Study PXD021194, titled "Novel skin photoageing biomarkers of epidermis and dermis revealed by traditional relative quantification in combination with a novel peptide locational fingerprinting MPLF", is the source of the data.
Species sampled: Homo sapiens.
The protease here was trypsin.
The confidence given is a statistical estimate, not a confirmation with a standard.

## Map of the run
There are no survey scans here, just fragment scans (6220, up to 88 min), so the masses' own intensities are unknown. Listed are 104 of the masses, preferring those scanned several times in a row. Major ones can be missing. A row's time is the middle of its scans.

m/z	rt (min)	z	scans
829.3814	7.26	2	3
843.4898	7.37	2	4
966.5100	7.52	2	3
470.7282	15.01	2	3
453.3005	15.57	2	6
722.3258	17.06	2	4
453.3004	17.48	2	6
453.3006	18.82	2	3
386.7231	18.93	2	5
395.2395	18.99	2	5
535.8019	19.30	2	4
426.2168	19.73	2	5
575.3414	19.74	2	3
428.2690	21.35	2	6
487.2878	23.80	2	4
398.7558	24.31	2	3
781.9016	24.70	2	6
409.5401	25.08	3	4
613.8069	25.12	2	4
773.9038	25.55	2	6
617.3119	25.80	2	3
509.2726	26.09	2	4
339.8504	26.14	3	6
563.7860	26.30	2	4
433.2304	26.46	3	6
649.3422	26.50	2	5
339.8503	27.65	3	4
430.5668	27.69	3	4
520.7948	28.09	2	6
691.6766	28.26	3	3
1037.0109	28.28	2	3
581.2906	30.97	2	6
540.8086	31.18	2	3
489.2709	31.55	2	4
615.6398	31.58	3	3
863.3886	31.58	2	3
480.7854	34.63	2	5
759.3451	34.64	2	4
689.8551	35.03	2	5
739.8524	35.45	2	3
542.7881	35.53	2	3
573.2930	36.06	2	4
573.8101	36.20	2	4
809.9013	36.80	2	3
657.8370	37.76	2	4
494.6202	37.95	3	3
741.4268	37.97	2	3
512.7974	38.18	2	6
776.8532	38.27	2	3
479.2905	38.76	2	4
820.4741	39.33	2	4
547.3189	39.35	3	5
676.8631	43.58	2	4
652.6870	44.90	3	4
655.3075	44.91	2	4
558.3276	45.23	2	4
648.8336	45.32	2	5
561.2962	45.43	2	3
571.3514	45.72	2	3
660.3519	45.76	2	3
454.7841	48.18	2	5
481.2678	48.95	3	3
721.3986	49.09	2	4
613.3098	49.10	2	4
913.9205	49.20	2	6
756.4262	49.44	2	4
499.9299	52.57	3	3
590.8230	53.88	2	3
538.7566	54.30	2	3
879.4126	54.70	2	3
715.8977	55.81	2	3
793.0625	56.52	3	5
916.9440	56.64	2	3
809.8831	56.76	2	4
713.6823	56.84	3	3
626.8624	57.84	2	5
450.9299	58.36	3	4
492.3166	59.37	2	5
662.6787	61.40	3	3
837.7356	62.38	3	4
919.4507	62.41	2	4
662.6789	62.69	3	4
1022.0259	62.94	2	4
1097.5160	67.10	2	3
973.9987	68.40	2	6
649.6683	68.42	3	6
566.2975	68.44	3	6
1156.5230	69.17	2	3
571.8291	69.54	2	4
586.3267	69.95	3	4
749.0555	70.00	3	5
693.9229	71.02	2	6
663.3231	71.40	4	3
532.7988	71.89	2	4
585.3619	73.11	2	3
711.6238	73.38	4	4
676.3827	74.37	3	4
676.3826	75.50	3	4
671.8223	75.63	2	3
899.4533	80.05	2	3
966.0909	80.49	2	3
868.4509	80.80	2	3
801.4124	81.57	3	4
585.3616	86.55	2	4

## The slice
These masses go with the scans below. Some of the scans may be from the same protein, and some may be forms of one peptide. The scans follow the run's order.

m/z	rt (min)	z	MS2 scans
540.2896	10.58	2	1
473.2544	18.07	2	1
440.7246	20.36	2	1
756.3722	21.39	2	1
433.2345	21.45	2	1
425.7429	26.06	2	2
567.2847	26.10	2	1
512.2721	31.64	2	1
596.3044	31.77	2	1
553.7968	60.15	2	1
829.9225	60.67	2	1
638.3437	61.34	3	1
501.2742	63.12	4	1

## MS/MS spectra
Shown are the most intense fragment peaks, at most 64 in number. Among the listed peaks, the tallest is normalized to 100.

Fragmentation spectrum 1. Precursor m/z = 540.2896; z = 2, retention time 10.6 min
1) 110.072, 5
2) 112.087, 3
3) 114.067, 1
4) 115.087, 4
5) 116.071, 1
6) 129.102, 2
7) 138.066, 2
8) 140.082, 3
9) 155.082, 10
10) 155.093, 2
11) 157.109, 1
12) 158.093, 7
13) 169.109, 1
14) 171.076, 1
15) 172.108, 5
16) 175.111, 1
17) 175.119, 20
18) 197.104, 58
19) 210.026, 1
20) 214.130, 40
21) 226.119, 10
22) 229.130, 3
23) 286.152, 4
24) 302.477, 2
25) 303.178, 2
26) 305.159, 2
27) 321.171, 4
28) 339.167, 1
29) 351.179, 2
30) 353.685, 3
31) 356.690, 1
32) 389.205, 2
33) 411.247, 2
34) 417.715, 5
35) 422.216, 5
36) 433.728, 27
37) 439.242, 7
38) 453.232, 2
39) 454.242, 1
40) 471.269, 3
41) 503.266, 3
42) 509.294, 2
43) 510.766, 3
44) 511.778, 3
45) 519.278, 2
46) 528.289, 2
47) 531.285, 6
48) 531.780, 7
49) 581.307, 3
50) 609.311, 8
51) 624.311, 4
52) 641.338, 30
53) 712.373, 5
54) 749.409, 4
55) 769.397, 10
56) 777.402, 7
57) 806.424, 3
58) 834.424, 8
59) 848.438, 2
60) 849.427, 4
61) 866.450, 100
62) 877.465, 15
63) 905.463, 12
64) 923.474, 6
Annotated peaks: y1 +R (175.12), y9 (866.45), y9++ (433.73), y10 +G (923.47), b2 +RG (214.13), b9 (848.44), b10 +G (905.46), b10++ (453.23), y1-H2O (157.11), y1-NH3 (158.09), y9-NH3 (849.43), b2-NH3 (197.10), a10 (877.47), prec-H2O++ (531.29), prec-NH3++ (531.78), int(PG) (155.08), immonium R-NH3 (112.09)
First choice: RGSPAPANPGR (confidence 0.35); RATERFSGR (confidence 0.05)
Protein: Ribosomal protein S6 kinase alpha-4 (RPS6KA4, O75676), if the peptide is right

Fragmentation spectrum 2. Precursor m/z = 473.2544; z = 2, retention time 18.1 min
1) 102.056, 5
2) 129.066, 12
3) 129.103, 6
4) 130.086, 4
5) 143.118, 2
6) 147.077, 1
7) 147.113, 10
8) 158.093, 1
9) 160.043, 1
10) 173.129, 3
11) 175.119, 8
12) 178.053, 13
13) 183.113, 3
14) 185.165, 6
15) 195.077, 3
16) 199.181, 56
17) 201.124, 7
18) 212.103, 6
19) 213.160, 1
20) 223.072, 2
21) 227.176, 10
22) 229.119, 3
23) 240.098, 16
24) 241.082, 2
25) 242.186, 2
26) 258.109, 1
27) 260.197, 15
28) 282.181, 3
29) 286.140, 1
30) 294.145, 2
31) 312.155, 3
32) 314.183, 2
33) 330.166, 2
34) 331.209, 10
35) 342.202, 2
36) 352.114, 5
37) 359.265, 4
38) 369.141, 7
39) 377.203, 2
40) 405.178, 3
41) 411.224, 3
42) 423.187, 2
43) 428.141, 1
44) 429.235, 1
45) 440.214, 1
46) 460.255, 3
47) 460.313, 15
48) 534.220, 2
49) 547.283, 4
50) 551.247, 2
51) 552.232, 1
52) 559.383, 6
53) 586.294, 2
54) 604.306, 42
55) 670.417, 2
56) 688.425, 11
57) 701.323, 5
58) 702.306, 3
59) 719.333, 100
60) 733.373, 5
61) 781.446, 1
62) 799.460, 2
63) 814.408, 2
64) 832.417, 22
Annotated peaks: y1 +K (147.11), y5 (604.31), y6 +D (719.33), y7 +I (832.42), b2 +LI (227.18), b3 +D (342.20), y1-H2O (129.10), y1-NH3 (130.09), y5-H2O (586.29), y5-NH3++ (294.15), y6-H2O (701.32), y6-NH3 (702.31), y7-H2O (814.41), a2 (199.18), int(ID-CO) (201.12), int(ID) (229.12)
First choice: LIDQQSNK (confidence 0.60)
Protein: SWI/SNF-related matrix-associated actin-dependent regulator of chromatin subfamily A member 1 (SMARCA1, P28370), if the peptide is right
Apparently also in the isolation window: EQEVTVLK [z=2] - b2 (258.11), y2 (260.20), y3 (359.27), y4 (460.31), y5 (559.38), y6 (688.43)

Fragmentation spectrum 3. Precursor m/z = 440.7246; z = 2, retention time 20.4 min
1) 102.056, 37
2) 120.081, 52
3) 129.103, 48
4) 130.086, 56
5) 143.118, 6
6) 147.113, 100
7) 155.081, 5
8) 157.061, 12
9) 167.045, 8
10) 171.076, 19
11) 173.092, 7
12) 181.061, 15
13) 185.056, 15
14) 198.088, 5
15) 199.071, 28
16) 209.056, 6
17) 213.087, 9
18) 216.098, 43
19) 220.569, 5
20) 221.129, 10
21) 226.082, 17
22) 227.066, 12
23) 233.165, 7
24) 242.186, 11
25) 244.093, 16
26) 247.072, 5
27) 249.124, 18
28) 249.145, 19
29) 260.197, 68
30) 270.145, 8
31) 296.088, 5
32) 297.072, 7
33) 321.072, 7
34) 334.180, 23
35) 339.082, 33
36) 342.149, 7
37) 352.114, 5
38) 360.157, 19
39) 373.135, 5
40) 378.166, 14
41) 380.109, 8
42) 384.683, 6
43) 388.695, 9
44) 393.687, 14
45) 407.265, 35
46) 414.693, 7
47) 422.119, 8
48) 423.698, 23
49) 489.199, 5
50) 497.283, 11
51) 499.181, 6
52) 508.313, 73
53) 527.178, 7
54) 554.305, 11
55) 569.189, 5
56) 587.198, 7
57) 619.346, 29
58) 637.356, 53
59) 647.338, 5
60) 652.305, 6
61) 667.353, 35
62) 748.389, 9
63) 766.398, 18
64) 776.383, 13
Annotated peaks: y1 +K (147.11), y2 +L (260.20), y3 +F (407.27), y4 +T (508.31), b3 +EQD (373.14), y1-H2O (129.10), y1-NH3 (130.09), y2-H2O (242.19), a1 (102.06), immonium F (120.08)
First choice: EQDTFLK (confidence 0.70); EDQTFLK (confidence 0.15)
Protein: Serine/threonine-protein kinase LMTK2 (LMTK2, Q8IWU2), if the peptide is right

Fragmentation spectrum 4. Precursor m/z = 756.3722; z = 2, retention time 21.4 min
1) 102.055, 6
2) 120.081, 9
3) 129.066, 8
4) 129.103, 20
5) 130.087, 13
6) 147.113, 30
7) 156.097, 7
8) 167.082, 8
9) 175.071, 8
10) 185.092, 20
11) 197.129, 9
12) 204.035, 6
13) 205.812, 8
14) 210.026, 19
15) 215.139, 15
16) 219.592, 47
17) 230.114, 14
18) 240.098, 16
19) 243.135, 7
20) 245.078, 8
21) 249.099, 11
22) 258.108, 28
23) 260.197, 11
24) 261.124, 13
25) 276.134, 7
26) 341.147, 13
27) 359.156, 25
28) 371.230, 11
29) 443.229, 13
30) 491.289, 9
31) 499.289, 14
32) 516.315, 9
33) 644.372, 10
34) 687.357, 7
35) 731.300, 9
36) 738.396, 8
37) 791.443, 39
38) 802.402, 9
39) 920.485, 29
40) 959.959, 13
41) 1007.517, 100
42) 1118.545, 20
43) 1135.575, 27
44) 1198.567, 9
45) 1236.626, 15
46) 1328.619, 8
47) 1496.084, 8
Annotated peaks: y1 +K (147.11), y2 +I (260.20), y4 +QQ (516.32), y5 +Q (644.37), y6 +F (791.44), y7 +E (920.49), y8 +S (1007.52), y9 +Q (1135.58), y10 +T (1236.63), b2 +SS (175.07), y1-H2O (129.10), y1-NH3 (130.09), y3-NH3 (371.23), y4-NH3 (499.29), y9-NH3 (1118.55), b3-H2O (258.11), b4-H2O (359.16), int(TQ) (230.11), int(FQ) (276.13), immonium E (102.06), immonium F (120.08)
First choice: SSTTQSEFQQQIK (confidence 0.99)
Protein: Collagen alpha-5(VI) chain (COL6A5, A8TX70)

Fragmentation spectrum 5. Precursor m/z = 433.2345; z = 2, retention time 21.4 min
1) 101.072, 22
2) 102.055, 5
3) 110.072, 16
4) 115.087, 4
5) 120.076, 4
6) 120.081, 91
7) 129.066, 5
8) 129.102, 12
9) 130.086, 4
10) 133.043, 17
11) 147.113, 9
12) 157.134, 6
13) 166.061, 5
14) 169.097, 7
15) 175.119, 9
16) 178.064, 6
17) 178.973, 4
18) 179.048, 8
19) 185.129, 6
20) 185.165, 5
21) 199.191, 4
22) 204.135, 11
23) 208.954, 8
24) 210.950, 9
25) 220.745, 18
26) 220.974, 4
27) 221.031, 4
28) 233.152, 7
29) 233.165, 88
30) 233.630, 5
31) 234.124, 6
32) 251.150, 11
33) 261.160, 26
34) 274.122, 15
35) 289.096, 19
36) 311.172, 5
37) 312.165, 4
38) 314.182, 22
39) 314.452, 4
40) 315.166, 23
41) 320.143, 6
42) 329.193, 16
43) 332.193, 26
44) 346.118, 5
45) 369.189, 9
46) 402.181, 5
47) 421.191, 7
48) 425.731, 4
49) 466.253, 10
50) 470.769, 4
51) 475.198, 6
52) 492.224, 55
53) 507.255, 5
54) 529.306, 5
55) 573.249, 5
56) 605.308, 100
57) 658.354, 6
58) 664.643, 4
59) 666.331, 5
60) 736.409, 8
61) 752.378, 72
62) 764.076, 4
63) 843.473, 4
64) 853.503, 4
Annotated peaks: y1 +K (147.11), y2 +G (204.14), y3 +Q (332.19), y4 +C(cam) (492.22), y5 +L (605.31), y6 +F (752.38), b2 +IF (261.16), y1-H2O (129.10), y1-NH3 (130.09), y3-H2O (314.18), y3-NH3 (315.17), y4-NH3 (475.20), a2 (233.17), int(LC(cam)) (274.12), int(C(cam)Q) (289.10), int(C(cam)QG) (346.12), int(LC(cam)Q) (402.18), int(FLC(cam)) (421.19), immonium Q (101.07), immonium F (120.08), immonium C(cam) (133.04)
First choice: IFLC(cam)QGK (confidence 0.99)
Protein: Cell surface glycoprotein MUC18 (MCAM, P43121)

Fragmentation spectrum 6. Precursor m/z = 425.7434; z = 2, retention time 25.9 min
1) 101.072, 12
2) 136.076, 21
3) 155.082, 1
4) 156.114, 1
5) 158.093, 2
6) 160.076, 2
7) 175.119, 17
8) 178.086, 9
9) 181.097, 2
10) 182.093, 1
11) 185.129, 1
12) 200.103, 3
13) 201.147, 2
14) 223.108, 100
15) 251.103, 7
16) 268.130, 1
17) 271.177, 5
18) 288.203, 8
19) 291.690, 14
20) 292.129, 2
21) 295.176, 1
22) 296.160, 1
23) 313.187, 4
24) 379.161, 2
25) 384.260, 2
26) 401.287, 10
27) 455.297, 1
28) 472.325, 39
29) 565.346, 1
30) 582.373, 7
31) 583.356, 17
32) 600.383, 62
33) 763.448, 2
Annotated peaks: y1 +R (175.12), y2 +L (288.20), y3 +L (401.29), y4 +A (472.33), y6 +GA (600.38), y7 +Y (763.45), b2 +SY (251.10), b4 +GA (379.16), y1-NH3 (158.09), y2-NH3 (271.18), y3-NH3 (384.26), y4-NH3 (455.30), y6-NH3 (583.36), a2 (223.11), int(AL) (185.13), int(GAA) (200.10), int(YGA) (292.13), int(GAAL) (313.19), immonium Y (136.08)
First choice: SYGAALLR (confidence 0.99)
Protein: Armadillo repeat-containing protein 5 (ARMC5, Q96C12)

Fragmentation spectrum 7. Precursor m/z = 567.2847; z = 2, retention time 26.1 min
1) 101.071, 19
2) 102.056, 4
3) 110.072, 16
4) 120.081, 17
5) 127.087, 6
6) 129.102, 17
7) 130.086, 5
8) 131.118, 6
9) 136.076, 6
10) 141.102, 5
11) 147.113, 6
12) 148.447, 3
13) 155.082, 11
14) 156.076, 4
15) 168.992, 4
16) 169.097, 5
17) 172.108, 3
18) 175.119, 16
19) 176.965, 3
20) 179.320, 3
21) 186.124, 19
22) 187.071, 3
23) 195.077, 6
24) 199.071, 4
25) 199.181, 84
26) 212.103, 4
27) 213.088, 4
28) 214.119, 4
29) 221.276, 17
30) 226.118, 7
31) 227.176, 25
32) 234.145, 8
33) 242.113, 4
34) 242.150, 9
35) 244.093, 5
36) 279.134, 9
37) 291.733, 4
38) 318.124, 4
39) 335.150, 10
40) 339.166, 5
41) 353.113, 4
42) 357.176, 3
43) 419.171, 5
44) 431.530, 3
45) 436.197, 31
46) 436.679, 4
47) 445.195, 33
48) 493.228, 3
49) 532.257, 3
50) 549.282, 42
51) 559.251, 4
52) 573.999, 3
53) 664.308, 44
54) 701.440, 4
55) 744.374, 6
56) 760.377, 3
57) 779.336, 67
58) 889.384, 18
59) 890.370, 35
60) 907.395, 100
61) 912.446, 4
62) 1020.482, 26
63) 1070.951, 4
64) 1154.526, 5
Annotated peaks: y1 +R (175.12), y2 +C(cam) (335.15), y3 +T (436.20), y4 +L (549.28), y5 +D (664.31), y6 +D (779.34), y7 +Q (907.40), y8 +L (1020.48), b2 +IL (227.18), y2-NH3 (318.12), y3-NH3 (419.17), y4-NH3 (532.26), y7-H2O (889.38), y7-NH3 (890.37), y7-H2O++ (445.20), a2 (199.18), int(LQ) (242.15), int(QD) (244.09), int(LQD) (357.18), immonium Q (101.07)
First choice: ILQDDLTC(cam)R (confidence 0.99)
Protein: Prolow-density lipoprotein receptor-related protein 1 (LRP1, Q07954)

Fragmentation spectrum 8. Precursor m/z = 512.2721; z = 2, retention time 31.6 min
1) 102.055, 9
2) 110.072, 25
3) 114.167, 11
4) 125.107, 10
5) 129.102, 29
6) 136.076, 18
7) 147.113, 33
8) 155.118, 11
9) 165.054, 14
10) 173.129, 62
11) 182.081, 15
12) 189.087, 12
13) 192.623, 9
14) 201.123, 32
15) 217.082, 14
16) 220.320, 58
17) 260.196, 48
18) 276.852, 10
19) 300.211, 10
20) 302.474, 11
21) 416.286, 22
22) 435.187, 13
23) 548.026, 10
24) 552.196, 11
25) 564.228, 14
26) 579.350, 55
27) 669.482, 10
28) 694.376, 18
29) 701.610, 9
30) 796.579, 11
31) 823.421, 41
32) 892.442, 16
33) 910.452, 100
Annotated peaks: y1 +K (147.11), y2 +L (260.20), y4 +GV (416.29), y5 +Y (579.35), y6 +D (694.38), y7 +E (823.42), y8 +S (910.45), b2 +LS (201.12), y1-H2O (129.10), y8-H2O (892.44), a2 (173.13), int(SE-CO) (189.09), int(SE) (217.08), int(DYGV) (435.19), immonium E (102.06), immonium Y (136.08)
First choice: LSEDYGVLK (confidence 0.99)
Protein: Peroxiredoxin-2 (PRDX2, P32119)

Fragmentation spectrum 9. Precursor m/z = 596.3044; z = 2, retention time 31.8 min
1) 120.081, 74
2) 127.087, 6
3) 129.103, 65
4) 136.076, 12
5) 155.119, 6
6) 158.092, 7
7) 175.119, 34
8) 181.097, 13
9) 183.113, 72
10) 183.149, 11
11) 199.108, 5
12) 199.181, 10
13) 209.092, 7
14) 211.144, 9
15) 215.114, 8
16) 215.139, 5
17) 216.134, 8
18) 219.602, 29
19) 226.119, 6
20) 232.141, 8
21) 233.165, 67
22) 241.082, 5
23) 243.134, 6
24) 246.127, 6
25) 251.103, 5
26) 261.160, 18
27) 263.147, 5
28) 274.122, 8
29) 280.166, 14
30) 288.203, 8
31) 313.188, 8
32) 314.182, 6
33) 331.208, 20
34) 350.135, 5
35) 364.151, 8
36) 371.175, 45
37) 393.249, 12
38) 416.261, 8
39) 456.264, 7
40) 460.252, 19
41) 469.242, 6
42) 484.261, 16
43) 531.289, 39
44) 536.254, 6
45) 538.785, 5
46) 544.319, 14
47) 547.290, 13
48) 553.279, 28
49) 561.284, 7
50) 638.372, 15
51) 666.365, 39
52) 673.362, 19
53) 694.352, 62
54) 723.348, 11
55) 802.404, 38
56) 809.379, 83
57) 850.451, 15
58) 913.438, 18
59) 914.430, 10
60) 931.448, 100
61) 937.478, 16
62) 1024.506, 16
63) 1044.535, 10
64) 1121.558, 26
Annotated peaks: y1 +R (175.12), y2 +L (288.20), y3 +Q (416.26), y4 +Q (544.32), y5 +E (673.36), y6 +E (802.40), y7 +E (931.45), y8 +L (1044.54), b2 +FL (261.16), y1-NH3 (158.09), y7-H2O (913.44), a2 (233.17), immonium F (120.08)
First choice: FLEEEQQLR (confidence 0.99)
Protein: Trichohyalin (TCHH, Q07283)

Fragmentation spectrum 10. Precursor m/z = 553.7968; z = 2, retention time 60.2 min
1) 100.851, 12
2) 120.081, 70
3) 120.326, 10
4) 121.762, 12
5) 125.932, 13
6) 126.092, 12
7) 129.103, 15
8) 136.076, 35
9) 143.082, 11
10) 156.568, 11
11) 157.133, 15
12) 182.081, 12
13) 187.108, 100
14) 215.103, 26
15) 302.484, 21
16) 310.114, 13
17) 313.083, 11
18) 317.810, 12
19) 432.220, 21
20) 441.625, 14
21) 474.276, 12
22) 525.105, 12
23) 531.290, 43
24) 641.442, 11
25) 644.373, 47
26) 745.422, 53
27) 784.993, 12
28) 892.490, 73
Annotated peaks: y3 +QER (432.22), y4 +V (531.29), y5 +L (644.37), y6 +T (745.42), y7 +F (892.49), b2 +DV (215.10), a2 (187.11), immonium F (120.08)
First choice: DVFTLVQER (confidence 0.99)
Protein: Collagen alpha-5(VI) chain (COL6A5, A8TX70)

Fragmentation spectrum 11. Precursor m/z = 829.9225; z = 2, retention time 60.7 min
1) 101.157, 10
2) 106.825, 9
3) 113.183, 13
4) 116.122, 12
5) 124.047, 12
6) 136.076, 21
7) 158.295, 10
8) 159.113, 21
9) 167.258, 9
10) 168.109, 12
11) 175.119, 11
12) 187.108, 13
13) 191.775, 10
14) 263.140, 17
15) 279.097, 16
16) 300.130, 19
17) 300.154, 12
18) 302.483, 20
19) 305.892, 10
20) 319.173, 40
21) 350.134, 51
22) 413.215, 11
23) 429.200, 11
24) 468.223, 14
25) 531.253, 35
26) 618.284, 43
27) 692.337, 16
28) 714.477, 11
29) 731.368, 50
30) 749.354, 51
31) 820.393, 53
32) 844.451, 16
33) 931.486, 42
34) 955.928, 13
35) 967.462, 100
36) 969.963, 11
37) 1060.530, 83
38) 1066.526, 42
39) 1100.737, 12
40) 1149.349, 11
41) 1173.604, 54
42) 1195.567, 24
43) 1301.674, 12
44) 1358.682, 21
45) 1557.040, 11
Annotated peaks: y1 +R (175.12), y3 +GS (319.17), y5 +PD (531.25), y6 +S (618.28), y7 +I (731.37), y8 +L (844.45), y9 +S (931.49), y10 +E (1060.53), y11 +I (1173.60), y12 +Q (1301.67), y13 +G (1358.68), b2 +SV (187.11), b5-H2O (468.22), a2 (159.11), int(NGQ) (300.13), int(NGQI) (413.22)
First choice: SVNGQIESLISPDGSR (confidence 0.99)
Protein: Collagen alpha-1(III) chain (COL3A1, P02461)
Apparently also in the isolation window: YDALEVFAGSGTSGQR [z=2] - b2 (279.10), b3 (350.13), y7 (692.34), y8 (749.35), y9 (820.39), y10 (967.46), y11 (1066.53), y12 (1195.57)

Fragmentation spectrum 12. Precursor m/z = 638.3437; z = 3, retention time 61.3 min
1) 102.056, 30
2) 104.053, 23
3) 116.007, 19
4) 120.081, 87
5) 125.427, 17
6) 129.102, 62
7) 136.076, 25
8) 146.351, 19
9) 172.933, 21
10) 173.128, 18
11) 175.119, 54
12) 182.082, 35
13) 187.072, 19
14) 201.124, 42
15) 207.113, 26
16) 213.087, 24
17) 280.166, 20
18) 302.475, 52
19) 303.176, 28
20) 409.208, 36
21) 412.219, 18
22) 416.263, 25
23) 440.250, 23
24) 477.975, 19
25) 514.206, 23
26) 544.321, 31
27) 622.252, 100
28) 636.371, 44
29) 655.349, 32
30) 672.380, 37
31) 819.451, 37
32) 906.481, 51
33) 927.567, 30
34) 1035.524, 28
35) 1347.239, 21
Annotated peaks: y1 +R (175.12), y2 +Q (303.18), y3 +L (416.26), y4 +Q (544.32), y5 +Q (672.38), y6 +F (819.45), y7 +S (906.48), y8 +E (1035.52), b4 (440.25), b6 +PV (636.37), y5-NH3 (655.35), int(PD) (213.09), int(VPDP) (409.21), immonium E (102.06), immonium F (120.08)
First choice: KVPDPVLEESFQQLQR (confidence 0.99)
Protein: Periplakin (PPL, O60437)

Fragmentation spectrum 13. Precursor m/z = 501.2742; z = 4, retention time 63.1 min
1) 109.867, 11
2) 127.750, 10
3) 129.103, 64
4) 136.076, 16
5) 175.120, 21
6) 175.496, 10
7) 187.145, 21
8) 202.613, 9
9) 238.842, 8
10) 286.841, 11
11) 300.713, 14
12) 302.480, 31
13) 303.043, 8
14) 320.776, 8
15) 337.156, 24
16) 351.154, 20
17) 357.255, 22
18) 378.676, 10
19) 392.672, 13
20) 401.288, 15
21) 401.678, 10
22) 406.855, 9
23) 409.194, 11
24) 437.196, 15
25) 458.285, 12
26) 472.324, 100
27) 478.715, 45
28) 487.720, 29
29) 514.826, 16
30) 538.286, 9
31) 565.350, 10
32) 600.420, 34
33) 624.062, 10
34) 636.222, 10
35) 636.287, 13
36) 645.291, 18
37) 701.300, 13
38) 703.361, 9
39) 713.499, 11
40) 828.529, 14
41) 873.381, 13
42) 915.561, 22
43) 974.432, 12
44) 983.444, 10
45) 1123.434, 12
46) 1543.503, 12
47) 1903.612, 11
Annotated peaks: y1 +R (175.12), y3 +LI (401.29), y4 +A (472.32), y5 +K (600.42), y5++ (300.71), y6 +I (713.50), y6++ (357.26), y7 +D (828.53), y8 +S (915.56), y8++ (458.29), y9++ +L (514.83), y10++ +T (565.35), b3 +HRD (409.19), b5 +YE (701.30), b5++ (351.15), b6++ +T (401.68), b7 +A (873.38), b7++ (437.20), b8 +T (974.43), b8++ (487.72), b11++ +LSD (645.29), b6-H2O++ (392.67), b8-H2O++ (478.72), b11-H2O++ (636.29), immonium Y (136.08)
First choice: HRDYETATLSDIKALIR (confidence 0.99)
Protein: Alpha-actinin-4 (ACTN4, O43707)

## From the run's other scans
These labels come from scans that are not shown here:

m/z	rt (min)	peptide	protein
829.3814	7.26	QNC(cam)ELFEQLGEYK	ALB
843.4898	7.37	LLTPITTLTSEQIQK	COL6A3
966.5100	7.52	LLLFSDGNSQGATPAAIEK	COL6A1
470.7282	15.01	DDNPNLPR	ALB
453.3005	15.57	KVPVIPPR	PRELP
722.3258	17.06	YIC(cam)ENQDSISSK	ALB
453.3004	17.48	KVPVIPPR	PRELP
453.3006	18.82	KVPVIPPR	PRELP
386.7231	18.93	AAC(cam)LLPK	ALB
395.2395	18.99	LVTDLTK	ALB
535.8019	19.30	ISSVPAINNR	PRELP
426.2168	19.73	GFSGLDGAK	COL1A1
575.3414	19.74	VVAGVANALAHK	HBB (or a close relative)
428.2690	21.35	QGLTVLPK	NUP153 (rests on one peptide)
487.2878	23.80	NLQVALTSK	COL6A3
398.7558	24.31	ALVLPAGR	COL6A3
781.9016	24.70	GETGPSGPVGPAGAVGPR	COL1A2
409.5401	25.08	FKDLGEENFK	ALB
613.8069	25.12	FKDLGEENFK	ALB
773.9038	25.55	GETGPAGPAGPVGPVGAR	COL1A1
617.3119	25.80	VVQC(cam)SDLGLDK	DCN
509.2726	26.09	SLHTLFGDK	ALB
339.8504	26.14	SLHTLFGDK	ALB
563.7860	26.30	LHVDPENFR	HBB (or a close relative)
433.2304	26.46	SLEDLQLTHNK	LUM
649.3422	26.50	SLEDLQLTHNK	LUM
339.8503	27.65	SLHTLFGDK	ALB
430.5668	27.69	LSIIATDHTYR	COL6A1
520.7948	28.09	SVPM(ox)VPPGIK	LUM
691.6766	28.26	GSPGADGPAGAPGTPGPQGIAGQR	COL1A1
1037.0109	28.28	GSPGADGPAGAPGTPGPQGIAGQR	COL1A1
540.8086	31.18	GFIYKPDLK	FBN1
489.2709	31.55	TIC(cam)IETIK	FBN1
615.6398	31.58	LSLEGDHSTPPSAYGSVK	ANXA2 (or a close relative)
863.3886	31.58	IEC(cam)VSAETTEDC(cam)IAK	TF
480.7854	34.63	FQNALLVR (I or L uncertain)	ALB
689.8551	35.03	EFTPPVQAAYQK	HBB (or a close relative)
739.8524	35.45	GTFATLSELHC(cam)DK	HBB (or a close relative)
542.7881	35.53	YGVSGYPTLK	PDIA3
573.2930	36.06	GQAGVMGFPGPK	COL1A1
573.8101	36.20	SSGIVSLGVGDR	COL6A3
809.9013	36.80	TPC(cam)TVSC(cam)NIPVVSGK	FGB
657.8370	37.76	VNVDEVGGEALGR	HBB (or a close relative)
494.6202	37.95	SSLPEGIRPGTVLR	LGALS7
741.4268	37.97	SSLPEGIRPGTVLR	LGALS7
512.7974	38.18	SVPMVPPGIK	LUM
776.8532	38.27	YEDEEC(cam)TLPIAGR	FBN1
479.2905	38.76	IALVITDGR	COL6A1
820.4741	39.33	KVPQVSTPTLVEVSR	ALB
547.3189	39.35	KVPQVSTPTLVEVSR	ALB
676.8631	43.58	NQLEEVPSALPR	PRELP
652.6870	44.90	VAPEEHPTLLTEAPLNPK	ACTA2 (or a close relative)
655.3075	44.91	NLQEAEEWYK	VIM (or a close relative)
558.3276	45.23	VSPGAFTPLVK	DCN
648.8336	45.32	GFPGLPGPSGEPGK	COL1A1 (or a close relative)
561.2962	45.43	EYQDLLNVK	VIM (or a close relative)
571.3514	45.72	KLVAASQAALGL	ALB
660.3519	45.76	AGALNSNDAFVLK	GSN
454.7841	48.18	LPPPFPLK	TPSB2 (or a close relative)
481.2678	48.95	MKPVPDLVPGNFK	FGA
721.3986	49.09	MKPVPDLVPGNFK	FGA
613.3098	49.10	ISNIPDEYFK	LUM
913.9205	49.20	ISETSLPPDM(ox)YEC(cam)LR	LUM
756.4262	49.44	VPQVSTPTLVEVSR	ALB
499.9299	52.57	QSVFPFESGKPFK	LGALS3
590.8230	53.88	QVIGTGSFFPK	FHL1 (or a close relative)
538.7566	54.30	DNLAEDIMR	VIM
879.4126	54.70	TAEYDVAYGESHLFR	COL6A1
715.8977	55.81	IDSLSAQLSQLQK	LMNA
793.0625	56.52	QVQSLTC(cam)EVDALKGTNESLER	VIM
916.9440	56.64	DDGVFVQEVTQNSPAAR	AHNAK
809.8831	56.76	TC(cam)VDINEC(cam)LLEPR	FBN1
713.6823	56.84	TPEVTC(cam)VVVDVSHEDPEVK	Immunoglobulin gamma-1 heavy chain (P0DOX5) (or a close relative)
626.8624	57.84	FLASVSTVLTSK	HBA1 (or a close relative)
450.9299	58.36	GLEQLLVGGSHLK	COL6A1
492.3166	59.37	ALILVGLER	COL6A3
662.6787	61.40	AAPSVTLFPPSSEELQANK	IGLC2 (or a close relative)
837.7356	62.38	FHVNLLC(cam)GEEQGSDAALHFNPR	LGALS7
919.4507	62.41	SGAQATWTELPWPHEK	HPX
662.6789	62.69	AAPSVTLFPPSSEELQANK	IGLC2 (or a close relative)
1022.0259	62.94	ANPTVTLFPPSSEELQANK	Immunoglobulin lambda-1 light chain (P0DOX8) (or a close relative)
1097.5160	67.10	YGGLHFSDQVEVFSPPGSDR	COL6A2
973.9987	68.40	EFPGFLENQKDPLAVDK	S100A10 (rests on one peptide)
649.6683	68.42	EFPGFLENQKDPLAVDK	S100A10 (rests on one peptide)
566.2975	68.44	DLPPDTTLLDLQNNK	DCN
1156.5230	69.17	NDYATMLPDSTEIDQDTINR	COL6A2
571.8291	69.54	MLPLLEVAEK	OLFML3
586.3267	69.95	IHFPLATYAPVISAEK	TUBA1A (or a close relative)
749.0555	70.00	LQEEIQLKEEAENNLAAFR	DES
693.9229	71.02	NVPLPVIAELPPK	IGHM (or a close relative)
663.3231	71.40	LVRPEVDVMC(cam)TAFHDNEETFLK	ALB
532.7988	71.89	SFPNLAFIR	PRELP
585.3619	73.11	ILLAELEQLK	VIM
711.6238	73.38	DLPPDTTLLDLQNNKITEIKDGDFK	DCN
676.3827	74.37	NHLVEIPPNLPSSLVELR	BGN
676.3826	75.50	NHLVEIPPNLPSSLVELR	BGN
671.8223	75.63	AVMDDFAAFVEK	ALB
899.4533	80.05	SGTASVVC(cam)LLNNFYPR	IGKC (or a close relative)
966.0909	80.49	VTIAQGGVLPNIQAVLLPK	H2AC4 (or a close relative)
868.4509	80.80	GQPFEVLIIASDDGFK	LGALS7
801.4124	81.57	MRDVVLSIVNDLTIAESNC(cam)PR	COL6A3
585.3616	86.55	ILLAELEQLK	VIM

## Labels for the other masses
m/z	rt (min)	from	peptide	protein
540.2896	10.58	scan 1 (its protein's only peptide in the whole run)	RGSPAPANPGR (only a guess)	RPS6KA4, if the peptide is right (rests on one peptide)
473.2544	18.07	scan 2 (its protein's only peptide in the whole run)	LIDQQSNK (uncertain)	SMARCA1, if the peptide is right (rests on one peptide)
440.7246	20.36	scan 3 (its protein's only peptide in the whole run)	EQDTFLK (uncertain)	LMTK2, if the peptide is right (rests on one peptide)
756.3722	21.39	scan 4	SSTTQSEFQQQIK	COL6A5
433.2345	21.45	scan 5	IFLC(cam)QGK	MCAM
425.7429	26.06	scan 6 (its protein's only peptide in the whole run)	SYGAALLR	ARMC5 (rests on one peptide)
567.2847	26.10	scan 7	ILQDDLTC(cam)R	LRP1
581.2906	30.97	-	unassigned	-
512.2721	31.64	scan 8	LSEDYGVLK	PRDX2
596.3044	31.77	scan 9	FLEEEQQLR	TCHH
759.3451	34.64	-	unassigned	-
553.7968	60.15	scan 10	DVFTLVQER	COL6A5
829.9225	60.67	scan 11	SVNGQIESLISPDGSR	COL3A1
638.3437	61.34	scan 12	KVPDPVLEESFQQLQR	PPL
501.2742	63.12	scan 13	HRDYETATLSDIKALIR	ACTN4

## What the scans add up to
- Scans 4 and 10: 2 peptides of Collagen alpha-5(VI) chain (COL6A5, A8TX70). These scans cover residues 291-303 and 982-990 of its 2615 residues.